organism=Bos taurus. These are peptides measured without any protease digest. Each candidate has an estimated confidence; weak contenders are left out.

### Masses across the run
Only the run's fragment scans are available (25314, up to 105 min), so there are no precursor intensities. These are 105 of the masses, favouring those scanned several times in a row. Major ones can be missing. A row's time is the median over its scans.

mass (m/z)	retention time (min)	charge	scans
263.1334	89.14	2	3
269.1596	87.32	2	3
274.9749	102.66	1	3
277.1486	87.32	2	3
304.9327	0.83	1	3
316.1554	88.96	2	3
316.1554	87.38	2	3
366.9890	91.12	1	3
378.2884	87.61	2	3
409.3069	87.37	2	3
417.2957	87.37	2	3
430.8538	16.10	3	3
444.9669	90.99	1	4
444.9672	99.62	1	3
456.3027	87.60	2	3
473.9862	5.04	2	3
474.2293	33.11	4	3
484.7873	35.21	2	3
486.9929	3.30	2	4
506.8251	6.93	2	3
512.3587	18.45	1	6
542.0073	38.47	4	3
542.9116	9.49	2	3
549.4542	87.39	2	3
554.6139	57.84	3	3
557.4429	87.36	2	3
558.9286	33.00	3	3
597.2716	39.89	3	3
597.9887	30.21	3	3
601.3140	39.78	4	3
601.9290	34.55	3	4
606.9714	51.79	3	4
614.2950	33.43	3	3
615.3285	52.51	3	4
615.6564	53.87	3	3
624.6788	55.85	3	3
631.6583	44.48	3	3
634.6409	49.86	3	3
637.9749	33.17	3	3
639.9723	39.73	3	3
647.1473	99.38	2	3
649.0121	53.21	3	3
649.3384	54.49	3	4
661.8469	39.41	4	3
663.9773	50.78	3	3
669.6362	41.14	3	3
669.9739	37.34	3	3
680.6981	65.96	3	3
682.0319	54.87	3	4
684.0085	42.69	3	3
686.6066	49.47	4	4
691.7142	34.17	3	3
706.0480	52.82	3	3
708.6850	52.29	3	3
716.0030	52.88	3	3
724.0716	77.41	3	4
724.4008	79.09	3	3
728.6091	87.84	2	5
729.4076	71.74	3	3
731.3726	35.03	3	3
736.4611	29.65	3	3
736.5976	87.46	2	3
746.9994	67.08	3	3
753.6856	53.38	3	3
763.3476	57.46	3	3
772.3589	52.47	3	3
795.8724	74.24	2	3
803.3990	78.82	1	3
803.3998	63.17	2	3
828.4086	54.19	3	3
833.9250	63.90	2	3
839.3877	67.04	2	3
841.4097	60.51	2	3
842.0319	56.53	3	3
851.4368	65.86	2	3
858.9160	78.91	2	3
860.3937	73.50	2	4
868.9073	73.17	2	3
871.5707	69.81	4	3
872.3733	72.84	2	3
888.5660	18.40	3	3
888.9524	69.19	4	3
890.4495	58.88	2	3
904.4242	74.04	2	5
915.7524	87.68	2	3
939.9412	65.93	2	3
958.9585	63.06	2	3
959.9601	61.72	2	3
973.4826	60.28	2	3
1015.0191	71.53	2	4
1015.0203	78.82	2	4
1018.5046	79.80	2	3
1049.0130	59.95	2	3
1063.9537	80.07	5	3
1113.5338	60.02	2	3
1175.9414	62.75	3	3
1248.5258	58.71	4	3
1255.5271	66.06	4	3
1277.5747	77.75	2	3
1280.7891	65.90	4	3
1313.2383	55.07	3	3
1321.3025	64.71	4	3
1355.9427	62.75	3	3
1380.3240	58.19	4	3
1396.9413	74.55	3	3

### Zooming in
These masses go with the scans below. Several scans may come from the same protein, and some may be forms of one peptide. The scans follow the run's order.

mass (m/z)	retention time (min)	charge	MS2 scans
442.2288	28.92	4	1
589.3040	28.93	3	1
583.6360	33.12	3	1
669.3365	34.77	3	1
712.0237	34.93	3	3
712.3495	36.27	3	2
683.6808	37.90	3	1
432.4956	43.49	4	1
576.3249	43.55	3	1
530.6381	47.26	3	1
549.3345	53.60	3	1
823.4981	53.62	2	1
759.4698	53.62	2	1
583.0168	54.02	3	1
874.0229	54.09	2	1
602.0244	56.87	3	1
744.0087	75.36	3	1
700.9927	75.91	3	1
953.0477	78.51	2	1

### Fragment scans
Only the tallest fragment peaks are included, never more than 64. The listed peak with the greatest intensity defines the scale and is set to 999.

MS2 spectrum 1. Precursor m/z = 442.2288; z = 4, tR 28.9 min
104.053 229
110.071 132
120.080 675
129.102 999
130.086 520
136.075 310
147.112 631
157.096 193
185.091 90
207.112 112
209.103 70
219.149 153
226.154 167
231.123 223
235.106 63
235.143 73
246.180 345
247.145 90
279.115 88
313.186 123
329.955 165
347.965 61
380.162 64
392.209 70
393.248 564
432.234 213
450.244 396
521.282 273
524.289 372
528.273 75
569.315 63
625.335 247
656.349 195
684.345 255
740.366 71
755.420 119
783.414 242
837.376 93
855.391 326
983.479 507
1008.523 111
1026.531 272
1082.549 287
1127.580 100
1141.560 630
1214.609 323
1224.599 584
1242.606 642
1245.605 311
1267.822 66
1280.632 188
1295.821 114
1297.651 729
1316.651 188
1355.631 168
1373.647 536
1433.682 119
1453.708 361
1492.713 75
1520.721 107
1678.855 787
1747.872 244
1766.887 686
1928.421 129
Call: SPKHAYVKDDTMFVK, probability 0.99
Marked peaks: y1-H2O 129.10; y14 1678.86; imm(F) 120.08; b11 1242.61; y1 147.11; b10 1141.56; b11-H2O 1224.60; y3 393.25; b12 1373.65; y1-NH3 130.09; y8 983.48; b4 450.24; y4 524.29; y12 1453.71; y2 246.18; y7 855.39; a11 1214.61; y10 1245.61; imm(Y) 136.08; y9 1082.55; b5 521.28; b9 1026.53; b6 684.35; y5 625.34; b7 783.41; imm(M) 104.05; b4-H2O 432.23; a6 656.35; b3^2 157.10; y11 1316.65; b12-H2O 1355.63; internal PK 226.15; internal FV-CO 219.15; imm(H) 110.07; b3 313.19; a7 755.42; internal AY-CO 207.11; b9-H2O 1008.52; b13 1520.72; y7-H2O 837.38; internal FV 247.15; b2 185.09; internal MF 279.12; a13 1492.71; y6 740.37; b7^2 392.21; internal HA 209.10; internal TMF 380.16; internal AY 235.11

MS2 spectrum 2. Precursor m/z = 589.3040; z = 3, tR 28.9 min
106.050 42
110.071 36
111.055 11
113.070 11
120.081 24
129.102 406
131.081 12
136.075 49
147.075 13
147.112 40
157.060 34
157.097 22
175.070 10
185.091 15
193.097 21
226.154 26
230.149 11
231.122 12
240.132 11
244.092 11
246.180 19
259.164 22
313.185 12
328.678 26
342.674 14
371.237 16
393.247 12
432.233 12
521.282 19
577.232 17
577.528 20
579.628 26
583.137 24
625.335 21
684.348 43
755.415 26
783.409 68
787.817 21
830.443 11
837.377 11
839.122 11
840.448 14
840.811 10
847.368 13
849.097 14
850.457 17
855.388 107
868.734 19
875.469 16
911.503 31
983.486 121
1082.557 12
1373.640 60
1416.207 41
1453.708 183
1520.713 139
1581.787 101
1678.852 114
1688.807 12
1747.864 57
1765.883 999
The same neutral mass as scan 1, at another charge and at about the same time. The peaks in common include scan 1's y2, y3, y5, y7, y8, y9, y12 and y14.
Call: SPKHAYVKDDTMFVK, probability 0.99
Marked peaks: precursor 1765.88; y1-H2O 129.10; y12 1453.71; b13 1520.71; y8 983.49; y14 1678.85; y7 855.39; y13 1581.79; b7 783.41; b12 1373.64; imm(Y) 136.08; b6 684.35; y1 147.11; imm(H) 110.07; b8 911.50; a7 755.42; imm(F) 120.08; b3^2 157.10; y5 625.34; b5 521.28; y2 246.18; b2 185.09; b6^2 342.67; b4-H2O 432.23; b3 313.19; y9 1082.56; y3 393.25; y7-H2O 837.38

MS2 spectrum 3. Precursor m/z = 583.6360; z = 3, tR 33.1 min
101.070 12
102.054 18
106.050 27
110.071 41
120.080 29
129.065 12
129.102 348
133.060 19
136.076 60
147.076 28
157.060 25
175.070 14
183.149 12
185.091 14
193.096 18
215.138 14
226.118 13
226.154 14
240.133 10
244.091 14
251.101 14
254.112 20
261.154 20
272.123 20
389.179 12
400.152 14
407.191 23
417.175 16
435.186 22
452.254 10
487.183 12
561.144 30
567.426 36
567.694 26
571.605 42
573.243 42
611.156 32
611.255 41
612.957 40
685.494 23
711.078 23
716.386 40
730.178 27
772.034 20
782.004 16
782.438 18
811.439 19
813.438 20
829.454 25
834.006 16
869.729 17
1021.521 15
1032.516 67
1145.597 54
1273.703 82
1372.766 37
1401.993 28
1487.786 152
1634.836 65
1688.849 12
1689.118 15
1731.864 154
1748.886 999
Call: ERFIRQSDLKVDEN, probability 0.90
Marked peaks: precursor 1748.89; b12 1487.79; b10 1273.70; b8 1032.52; b9 1145.60; b11 1372.77; imm(F) 120.08; b6-NH3 813.44; y1 133.06; a1 102.05; y2-H2O 244.09; imm(Q) 101.07

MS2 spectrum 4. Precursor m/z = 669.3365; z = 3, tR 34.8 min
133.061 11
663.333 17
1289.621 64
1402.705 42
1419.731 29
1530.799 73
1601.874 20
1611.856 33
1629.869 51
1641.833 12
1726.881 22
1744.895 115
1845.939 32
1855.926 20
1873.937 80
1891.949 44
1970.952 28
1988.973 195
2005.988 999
Against scan 3, the neutral mass is about 257.10 Da heavier. The peaks in common include scan 3's y1. Shifted by that mass: scan 3's b8 to 1289.62 (b10 here), b9 to 1402.71 (b11 here), b10 to 1530.80 (b12 here), b11 to 1629.87 (b13 here), b12 to 1744.90 (b14 here).
Call: EQERFIRQSDLKVDEN, probability 0.90
Marked peaks: precursor 2005.99; b14 1744.90; b15 1873.94; b12 1530.80; b10 1289.62; b13 1629.87; b11 1402.71; b13-H2O 1611.86; a15 1845.94; b14-H2O 1726.88; b15-H2O 1855.93; a13 1601.87; precursor-H2O^3 663.33; y1 133.06

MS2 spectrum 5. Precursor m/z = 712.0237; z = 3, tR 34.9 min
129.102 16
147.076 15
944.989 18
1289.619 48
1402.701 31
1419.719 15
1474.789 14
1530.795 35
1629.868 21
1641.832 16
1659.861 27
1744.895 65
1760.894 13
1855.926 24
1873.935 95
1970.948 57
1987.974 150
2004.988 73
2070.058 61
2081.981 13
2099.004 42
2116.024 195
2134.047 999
Compared with scan 4, the neutral mass is about 128.06 Da heavier. Recurring here: that scan's b10, b11, b12, b13, b14 and b15.
Call: EQERFIRQSDLKVDENQ, probability 0.99
Marked peaks: precursor 2134.05; b16 1987.97; b15 1873.94; y16 2004.99; b14 1744.90; b16-NH3 1970.95; b10 1289.62; b12 1530.80; b11 1402.70; b15-H2O 1855.93; b13 1629.87; y1 147.08

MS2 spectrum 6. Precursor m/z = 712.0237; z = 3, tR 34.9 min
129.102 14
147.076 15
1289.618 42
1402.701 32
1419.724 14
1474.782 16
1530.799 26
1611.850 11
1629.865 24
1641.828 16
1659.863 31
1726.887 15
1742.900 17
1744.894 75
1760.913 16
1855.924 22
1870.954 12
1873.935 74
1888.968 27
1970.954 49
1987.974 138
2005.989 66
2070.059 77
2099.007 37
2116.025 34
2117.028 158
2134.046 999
Same precursor as scan 5 and at about the same time. The peaks in common include that scan's b10, b11, b12, b13, b14, b15, b16 and y1.
Call: EQERFIRQSDLKVDENQ, probability 0.90
Marked peaks: precursor 2134.05; b16 1987.97; b14 1744.89; b15 1873.94; b16-NH3 1970.95; b10 1289.62; b11 1402.70; b12 1530.80; b13 1629.87; b15-H2O 1855.92; b14-H2O 1726.89; y1 147.08; b13-H2O 1611.85

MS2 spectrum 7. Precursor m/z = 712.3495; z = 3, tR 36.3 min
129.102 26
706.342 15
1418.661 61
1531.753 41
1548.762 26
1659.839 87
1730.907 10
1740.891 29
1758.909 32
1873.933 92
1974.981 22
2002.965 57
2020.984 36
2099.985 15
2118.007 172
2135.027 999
Against scan 4, the neutral mass is about 129.04 Da heavier. Moved by the same mass: scan 4's b10 to 1418.66 (b11 here), b11 to 1531.75 (b12 here), b12 to 1659.84 (b13 here), b13 to 1758.91 (b14 here), b14 to 1873.93 (b15 here).
Call: EEQERFIRQSDLKVDEN, probability 0.90
Marked peaks: precursor 2135.03; b15 1873.93; b13 1659.84; b11 1418.66; b16 2002.97; b12 1531.75; b14 1758.91; b14-H2O 1740.89; a16 1974.98; precursor-H2O^3 706.34; a14 1730.91

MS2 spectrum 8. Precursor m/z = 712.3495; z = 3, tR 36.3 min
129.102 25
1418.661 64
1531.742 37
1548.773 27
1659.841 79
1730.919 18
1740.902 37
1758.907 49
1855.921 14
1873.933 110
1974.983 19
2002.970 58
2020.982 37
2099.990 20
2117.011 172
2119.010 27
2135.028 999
Same precursor as scan 7 and at about the same time. The peaks in common include scan 7's b11, b12, b13, b14, b15 and b16.
Call: EEQERFIRQSDLKVDEN, probability 0.90
Marked peaks: precursor 2135.03; b15 1873.93; b13 1659.84; b11 1418.66; b16 2002.97; b14 1758.91; b12 1531.74; b14-H2O 1740.90; a16 1974.98; a14 1730.92; b15-H2O 1855.92

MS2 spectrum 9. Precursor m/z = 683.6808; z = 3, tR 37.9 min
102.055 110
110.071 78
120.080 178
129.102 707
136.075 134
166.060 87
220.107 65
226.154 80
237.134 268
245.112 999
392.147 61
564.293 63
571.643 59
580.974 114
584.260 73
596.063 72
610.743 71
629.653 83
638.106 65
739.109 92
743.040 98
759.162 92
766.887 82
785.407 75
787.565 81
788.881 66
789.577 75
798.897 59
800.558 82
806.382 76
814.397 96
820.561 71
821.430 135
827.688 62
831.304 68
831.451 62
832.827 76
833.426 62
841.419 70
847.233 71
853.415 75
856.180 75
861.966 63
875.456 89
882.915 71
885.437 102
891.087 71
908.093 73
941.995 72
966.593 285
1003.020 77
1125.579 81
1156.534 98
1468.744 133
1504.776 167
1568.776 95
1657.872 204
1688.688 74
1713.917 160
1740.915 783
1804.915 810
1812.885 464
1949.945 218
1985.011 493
Call: VHGQFRVATEKSVFAM[Oxidation]PE, probability 0.90
Marked peaks: y2 245.11; b16 1804.92; b16-CH4SO 1740.92; y16 1812.89; b2 237.13; y17 1949.95; b15 1657.87; imm(F) 120.08; imm(E) 102.06; b10 1125.58; imm(H) 110.07; b14-NH3^2 785.41; y3 392.15

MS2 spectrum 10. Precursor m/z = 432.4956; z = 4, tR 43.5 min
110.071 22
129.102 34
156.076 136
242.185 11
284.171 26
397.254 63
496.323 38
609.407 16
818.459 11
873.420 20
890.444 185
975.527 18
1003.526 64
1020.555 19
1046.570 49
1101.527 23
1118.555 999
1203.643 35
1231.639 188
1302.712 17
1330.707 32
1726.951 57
Call: GLRYREDLDLVLKH, probability 0.99
Marked peaks: b9 1118.56; b10 1231.64; b7 890.44; y1 156.08; b8 1003.53; y3 397.25; precursor 1726.95; y4 496.32; a10 1203.64; b11 1330.71; y2 284.17; b9-NH3 1101.53; imm(H) 110.07; b7-NH3 873.42; a11 1302.71; y5 609.41; internal LK 242.19

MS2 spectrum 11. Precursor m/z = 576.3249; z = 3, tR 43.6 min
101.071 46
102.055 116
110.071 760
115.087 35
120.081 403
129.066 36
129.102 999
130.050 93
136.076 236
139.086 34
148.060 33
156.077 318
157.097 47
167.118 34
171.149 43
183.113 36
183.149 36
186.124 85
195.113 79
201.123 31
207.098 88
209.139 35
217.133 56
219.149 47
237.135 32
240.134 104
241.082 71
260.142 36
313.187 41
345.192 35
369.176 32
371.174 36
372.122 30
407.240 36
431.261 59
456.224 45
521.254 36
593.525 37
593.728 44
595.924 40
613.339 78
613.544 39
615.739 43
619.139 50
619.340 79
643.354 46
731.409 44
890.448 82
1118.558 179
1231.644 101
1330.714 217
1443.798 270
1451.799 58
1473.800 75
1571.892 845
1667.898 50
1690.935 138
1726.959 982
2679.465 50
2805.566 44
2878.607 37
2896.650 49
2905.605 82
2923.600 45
The same neutral mass as scan 10, at another charge and at about the same time. The peaks in common include that scan's b7, b9, b10, b11 and y1.
Call: GLRYREDLDLVLKH, probability 0.98
Marked peaks: precursor 1726.96; b13 1571.89; imm(H) 110.07; y1 156.08; b12 1443.80; imm(Y) 136.08; b11 1330.71; b9 1118.56; imm(E) 102.06; b10 1231.64; b7 890.45

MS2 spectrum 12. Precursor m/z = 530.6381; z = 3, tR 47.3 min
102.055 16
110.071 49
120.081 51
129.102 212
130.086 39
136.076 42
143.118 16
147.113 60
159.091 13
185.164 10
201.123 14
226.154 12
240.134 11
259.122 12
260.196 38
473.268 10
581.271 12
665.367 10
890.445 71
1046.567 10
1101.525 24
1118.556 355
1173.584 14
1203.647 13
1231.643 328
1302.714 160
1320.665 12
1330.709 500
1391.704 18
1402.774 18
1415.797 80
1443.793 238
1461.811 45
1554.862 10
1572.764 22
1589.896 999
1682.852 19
Against scan 11, this peptide measures about 137.06 Da lighter. Shared peaks include scan 11's b7, b9, b10, b11 and b12.
Call: GLRYREDLDLVLK, probability 0.90
Marked peaks: precursor 1589.90; b11 1330.71; b9 1118.56; b10 1231.64; b12 1443.79; y1-H2O 129.10; a11 1302.71; a12 1415.80; b7 890.45; y1 147.11; imm(Y) 136.08; y1-NH3 130.09; y2 260.20; b9-NH3 1101.53; y11-NH3 1402.77; imm(E) 102.06; a2 143.12; a10 1203.65

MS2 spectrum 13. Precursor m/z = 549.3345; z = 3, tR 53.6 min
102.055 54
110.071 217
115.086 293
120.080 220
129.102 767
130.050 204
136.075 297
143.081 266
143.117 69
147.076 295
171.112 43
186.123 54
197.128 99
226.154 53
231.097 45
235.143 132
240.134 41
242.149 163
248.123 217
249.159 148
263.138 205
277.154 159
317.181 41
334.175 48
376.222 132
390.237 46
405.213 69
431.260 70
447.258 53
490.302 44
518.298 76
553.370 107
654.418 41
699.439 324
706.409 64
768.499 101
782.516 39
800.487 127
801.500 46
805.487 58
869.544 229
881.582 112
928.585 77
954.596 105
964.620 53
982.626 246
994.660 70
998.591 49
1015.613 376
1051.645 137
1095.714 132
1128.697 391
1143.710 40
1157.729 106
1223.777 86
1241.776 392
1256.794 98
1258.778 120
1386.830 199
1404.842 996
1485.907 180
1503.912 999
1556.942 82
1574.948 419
Call: AAVYLLSKTPKLLTQ, probability 0.99
Marked peaks: y13 1503.91; y12 1404.84; y14 1574.95; y11 1241.78; y10 1128.70; y9 1015.61; y6 699.44; imm(Y) 136.08; y1 147.08; a2 115.09; b2 143.08; y2 248.12; internal VY 263.14; y1-NH3 130.05; y12-H2O 1386.83; y13-H2O 1485.91; b3 242.15; internal YL 277.15; internal YL-CO 249.16; internal VY-CO 235.14; internal VYL 376.22; y7 800.49; internal PKLLT 553.37; y11-H2O 1223.78; y14-H2O 1556.94; y8 928.59; b5 518.30; b4 405.21; internal AV-CO 143.12; internal AVYL 447.26; internal PK 226.15; y9-NH3 998.59; internal AVY 334.18; internal YLL 390.24; y2-NH3 231.10; a5 490.30; internal AV 171.11; internal SKT 317.18

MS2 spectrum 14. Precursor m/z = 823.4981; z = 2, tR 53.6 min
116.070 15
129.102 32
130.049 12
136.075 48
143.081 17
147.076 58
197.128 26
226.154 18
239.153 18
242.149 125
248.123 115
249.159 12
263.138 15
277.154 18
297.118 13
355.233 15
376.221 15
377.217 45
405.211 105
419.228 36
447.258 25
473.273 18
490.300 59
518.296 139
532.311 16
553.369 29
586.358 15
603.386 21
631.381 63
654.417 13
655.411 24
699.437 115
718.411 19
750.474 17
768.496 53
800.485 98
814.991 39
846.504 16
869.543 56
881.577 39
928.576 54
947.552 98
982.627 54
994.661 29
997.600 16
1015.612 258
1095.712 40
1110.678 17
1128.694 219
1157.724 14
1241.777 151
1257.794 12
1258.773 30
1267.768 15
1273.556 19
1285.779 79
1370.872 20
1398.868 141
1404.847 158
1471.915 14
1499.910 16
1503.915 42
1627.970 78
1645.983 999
The same neutral mass as scan 13, at another charge and at about the same time. Shared peaks include scan 13's y6, y7, y8, y9, y10, y11, y12 and y13.
Call: AAVYLLSKTPKLLTQ, probability 0.99
Marked peaks: precursor 1645.98; y9 1015.61; y10 1128.69; y12 1404.85; y11 1241.78; b13 1398.87; b5 518.30; b3 242.15; y6 699.44; y2 248.12; b4 405.21; y7 800.49; b9 947.55; b12 1285.78; b6 631.38; a5 490.30; y1 147.08; y8 928.58; imm(Y) 136.08; a4 377.22; y13 1503.92; internal PKLLT 553.37; internal AVYL 447.26; a6 603.39; a13 1370.87; b7 718.41; internal PK 226.15; internal YL 277.15; b2 143.08; y10-H2O 1110.68; b14 1499.91; y9-H2O 997.60; b8 846.50; b12-H2O 1267.77; internal VYL 376.22; internal VY 263.14; a14 1471.92; y1-NH3 130.05; internal YL-CO 249.16; a12 1257.79

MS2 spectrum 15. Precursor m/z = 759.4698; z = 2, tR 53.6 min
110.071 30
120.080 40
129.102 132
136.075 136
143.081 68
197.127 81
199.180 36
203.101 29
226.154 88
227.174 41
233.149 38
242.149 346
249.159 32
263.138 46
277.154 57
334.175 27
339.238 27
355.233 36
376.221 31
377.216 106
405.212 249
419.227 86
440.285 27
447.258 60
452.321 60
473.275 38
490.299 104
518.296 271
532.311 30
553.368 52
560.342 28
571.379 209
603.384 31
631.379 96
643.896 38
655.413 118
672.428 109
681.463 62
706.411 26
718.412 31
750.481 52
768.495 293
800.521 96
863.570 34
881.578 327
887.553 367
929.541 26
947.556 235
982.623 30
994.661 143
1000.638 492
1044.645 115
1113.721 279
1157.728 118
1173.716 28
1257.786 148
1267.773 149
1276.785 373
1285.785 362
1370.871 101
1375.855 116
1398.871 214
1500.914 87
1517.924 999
Relative to scan 14, the neutral mass is about 128.06 Da lighter. Recurring here: that scan's b3, b4, b5, b6, b7, b9, b12 and b13. Shifted by that mass: scan 14's y6 to 571.38 (y5 here), y7 to 672.43 (y6 here), y8 to 800.52 (y7 here), y9 to 887.55 (y8 here), y10 to 1000.64 (y9 here).
Call: AAVYLLSKTPKLLT, probability 0.99
Marked peaks: precursor 1517.92; y9 1000.64; y11 1276.79; y8 887.55; b12 1285.79; b3 242.15; y10 1113.72; b5 518.30; b4 405.21; b9 947.56; b13 1398.87; y5 571.38; b12-H2O 1267.77; a12 1257.79; imm(Y) 136.08; y12 1375.86; y6 672.43; a4 377.22; a5 490.30; a13 1370.87; b6 631.38; y7 800.52; internal PK 226.15; b2 143.08; internal AVYL 447.26; internal PKLL 452.32; internal YL 277.15; y5-H2O 553.37; internal VY 263.14; internal LL 227.17; y2 233.15; internal LL-CO 199.18; internal YL-CO 249.16; a6 603.38; internal VYL 376.22; b7 718.41; y9-H2O 982.62; internal PKL 339.24; internal TPKL 440.29; internal AVY 334.18; b9-H2O 929.54

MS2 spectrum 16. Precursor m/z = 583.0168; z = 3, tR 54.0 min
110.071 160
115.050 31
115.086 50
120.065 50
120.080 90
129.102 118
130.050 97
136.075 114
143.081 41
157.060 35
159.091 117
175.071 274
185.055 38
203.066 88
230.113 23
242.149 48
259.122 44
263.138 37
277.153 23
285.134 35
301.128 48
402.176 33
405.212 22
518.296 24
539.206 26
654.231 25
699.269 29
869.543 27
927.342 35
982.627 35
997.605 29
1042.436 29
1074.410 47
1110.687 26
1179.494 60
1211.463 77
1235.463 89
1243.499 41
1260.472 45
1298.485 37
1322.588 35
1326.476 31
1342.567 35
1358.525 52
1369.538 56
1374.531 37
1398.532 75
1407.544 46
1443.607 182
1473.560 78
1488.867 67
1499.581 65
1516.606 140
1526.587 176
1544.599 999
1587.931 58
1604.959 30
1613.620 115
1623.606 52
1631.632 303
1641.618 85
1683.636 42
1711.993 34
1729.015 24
Relative to scan 13, the neutral mass is about 101.05 Da heavier. The peaks in common include that scan's b2, b3, b4 and b5. Moved by the same mass: scan 13's y13 to 1604.96 (y14 here).
Call: AAVYLLSKTPKLLTQT, probability 0.90
Marked peaks: imm(Y) 136.08; y13-NH3 1488.87; y14-NH3 1587.93; y1 120.07; a2 115.09; b3 242.15; b2 143.08; y14 1604.96; b5 518.30; y2-H2O 230.11; b4 405.21

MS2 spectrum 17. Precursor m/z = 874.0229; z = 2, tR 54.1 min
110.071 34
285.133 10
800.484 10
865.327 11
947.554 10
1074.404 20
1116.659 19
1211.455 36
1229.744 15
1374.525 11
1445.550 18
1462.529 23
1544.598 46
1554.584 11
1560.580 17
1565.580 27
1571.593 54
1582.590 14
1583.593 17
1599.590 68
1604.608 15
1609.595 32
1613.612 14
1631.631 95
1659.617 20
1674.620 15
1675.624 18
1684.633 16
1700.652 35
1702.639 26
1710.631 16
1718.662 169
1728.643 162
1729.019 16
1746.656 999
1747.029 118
Compared with scan 13, the neutral mass is about 101.05 Da heavier. Shifted by that mass: that scan's y6 to 800.48 (y7 here), y9 to 1116.66 (y10 here), y10 to 1229.74 (y11 here).
Call: AAVYLLSKTPKLLTQT, probability 0.60
Marked peaks: precursor 1747.03; y10 1116.66; y11 1229.74; y7 800.48; b9 947.55

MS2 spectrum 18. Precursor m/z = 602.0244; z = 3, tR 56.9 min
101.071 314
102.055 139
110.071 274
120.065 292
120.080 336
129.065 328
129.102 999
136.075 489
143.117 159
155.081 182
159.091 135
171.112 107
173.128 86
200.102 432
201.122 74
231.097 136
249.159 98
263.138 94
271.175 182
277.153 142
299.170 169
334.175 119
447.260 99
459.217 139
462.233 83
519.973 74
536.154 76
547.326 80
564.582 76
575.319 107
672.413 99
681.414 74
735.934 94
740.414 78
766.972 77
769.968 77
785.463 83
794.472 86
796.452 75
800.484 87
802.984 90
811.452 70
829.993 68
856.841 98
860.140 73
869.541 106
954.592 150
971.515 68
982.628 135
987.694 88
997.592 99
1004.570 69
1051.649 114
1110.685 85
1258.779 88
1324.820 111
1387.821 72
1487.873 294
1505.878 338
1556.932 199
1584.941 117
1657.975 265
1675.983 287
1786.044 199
Compared with scan 16, this peptide measures about 57.02 Da heavier. Shared peaks include scan 16's y1. Shifted by that mass: that scan's b2 to 200.10 (b3 here), b3 to 299.17 (b4 here), b4 to 462.23 (b5 here), b5 to 575.32 (b6 here).
Call: GAAVYLLSKTPKLLTQT, probability 0.99
Marked peaks: imm(Y) 136.08; b3 200.10; y13 1505.88; b2 129.07; a2 101.07; y13-H2O 1487.87; y1 120.07; y15 1675.98; y15-H2O 1657.98; b15 1556.93; a4 271.18; b4 299.17; internal AV-CO 143.12; internal YL 277.15; y1-H2O 102.06; y2-NH3 231.10; internal AVY 334.18; y12-H2O 1324.82; internal AV 171.11; b6 575.32; internal AVYL 447.26; internal YL-CO 249.16; internal VY 263.14; y14^2 802.98; y7 800.48; y14-NH3^2 794.47; internal LS-CO 173.13; b5 462.23; b15-H2O^2 769.97; internal LS 201.12; b10 1004.57; y15-NH3^2 829.99

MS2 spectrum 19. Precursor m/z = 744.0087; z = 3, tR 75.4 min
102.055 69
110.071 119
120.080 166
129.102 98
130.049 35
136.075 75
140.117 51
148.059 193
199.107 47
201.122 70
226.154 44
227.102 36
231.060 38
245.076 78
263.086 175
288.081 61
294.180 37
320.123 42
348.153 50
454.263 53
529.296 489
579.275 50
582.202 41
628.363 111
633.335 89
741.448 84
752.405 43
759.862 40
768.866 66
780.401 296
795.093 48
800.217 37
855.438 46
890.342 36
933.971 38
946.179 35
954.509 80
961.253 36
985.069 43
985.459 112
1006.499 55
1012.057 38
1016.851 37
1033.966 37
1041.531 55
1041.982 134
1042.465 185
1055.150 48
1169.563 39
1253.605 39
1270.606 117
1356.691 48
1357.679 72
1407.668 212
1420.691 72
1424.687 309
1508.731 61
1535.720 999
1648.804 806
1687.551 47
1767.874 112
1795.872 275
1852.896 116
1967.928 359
Call: DIRTFFPEYTHQLFGDDE, probability 0.99
Marked peaks: b12 1535.72; b13 1648.80; b16 1967.93; b6 780.40; b14 1795.87; b11 1407.67; y1 148.06; y2 263.09; imm(F) 120.08; b17^2 1041.98; imm(H) 110.07; b10 1270.61; b15 1852.90; a14 1767.87; b5 633.34; y2-H2O 245.08; imm(Y) 136.08; a2 201.12; imm(E) 102.06; internal GDD 288.08; b8 1006.50; internal PE-CO 199.11; a6 752.41; internal FGD 320.12; y5 582.20; b9 1169.56; internal DD 231.06; internal PE 227.10; y1-H2O 130.05

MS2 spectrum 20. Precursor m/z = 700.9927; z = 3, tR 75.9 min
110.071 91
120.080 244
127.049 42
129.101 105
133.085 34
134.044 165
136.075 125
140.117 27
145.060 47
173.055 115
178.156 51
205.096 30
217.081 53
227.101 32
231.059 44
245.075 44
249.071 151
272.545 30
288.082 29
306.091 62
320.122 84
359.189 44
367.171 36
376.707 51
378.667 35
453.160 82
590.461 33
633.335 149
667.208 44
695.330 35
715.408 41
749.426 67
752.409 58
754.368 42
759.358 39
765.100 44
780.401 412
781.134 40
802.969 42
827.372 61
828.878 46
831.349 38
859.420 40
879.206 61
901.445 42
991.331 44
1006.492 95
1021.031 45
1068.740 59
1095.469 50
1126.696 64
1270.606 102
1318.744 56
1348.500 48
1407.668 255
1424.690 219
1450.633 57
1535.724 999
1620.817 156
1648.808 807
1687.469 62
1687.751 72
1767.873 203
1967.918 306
Compared with scan 19, this peptide measures about 129.05 Da lighter. The peaks in common include scan 19's b5, b6, b8, b10, b11, b12, b13 and b16. Shifted by that mass: scan 19's y5 to 453.16 (y4 here).
Call: DIRTFFPEYTHQLFGDD, probability 0.99
Marked peaks: b12 1535.72; b13 1648.81; b6 780.40; b16 1967.92; b11 1407.67; imm(F) 120.08; y1 134.04; a13 1620.82; y2 249.07; b5 633.34; imm(Y) 136.08; internal GD 173.06; b10 1270.61; b8 1006.49; imm(H) 110.07; internal FGD 320.12; y4 453.16; y3 306.09; a6 752.41; y12-H2O 1450.63; y9 1095.47; internal GD-CO 145.06; y2-H2O 231.06; b12-H2O^2 759.36; internal THQ 367.17; internal PE 227.10; internal FG 205.10; y3-H2O 288.08

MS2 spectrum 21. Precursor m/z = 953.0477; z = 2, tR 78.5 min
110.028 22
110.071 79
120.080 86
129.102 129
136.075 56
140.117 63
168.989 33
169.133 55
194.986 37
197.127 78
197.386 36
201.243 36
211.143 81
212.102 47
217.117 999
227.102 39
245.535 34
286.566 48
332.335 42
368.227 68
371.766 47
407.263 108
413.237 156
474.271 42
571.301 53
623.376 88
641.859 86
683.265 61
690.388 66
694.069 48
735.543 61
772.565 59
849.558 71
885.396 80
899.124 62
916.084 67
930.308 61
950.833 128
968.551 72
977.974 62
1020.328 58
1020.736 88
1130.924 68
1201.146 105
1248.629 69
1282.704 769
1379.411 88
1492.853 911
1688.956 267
Call: KPAAPSFGVLSNLPLPVPT, probability 0.90
Marked peaks: y2 217.12; b15 1492.85; b13 1282.70; b17 1688.96; y4 413.24; internal PLPV 407.26; y6 623.38; imm(F) 120.08; b13^2 641.86; internal LP 211.14; internal PV 197.13; b10 968.55; b4 368.23; b14^2 690.39; internal PV-CO 169.13

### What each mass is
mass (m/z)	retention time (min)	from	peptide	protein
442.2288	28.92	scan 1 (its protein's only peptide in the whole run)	SPKHAYVKDDTMFVK	TRAF1 (rests on one peptide)
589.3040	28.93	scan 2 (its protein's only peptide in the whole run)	SPKHAYVKDDTMFVK	TRAF1 (rests on one peptide)
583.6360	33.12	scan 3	ERFIRQSDLKVDEN	ABCC1
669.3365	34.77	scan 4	EQERFIRQSDLKVDEN	ABCC1
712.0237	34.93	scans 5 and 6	EQERFIRQSDLKVDENQ	ABCC1
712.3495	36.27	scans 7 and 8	EEQERFIRQSDLKVDEN	ABCC1
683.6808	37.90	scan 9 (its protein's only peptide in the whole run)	VHGQFRVATEKSVFAM[Oxidation]PE	HIBCH (rests on one peptide)
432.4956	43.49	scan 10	GLRYREDLDLVLKH	ABCC1
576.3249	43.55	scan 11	GLRYREDLDLVLKH	ABCC1
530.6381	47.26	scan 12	GLRYREDLDLVLK	ABCC1
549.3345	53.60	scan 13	AAVYLLSKTPKLLTQ	CILP
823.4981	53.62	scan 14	AAVYLLSKTPKLLTQ	CILP
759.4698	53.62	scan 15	AAVYLLSKTPKLLT	CILP
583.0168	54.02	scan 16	AAVYLLSKTPKLLTQT	CILP
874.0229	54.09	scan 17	AAVYLLSKTPKLLTQT (uncertain)	CILP, if the peptide is right
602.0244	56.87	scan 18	GAAVYLLSKTPKLLTQT	CILP
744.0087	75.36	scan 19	DIRTFFPEYTHQLFGDDE	HAT1
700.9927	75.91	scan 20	DIRTFFPEYTHQLFGDD	HAT1
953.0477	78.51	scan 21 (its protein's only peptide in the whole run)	KPAAPSFGVLSNLPLPVPT	VPS37A (rests on one peptide)

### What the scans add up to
- Scans 3, 4, 5, 6, 7, 8, 10, 11 and 12: 6 peptides of Multidrug resistance-associated protein 1 (ABCC1, Q8HXQ5). These scans cover residues 1168-1185 and 1298-1311 of its 1530 residues.
- Scans 13, 14, 15, 16 and 18: 4 peptides of Cartilage intermediate layer protein (CILP, A0AAA9TBD5). These scans cover residues 241-257 of its 1182 residues. Scan 17 may belong here too.
- Scans 19 and 20: 2 peptides of Histone acetyltransferase type B catalytic subunit (HAT1, A0A3S5ZPM2). These scans cover residues 76-93 of its 448 residues.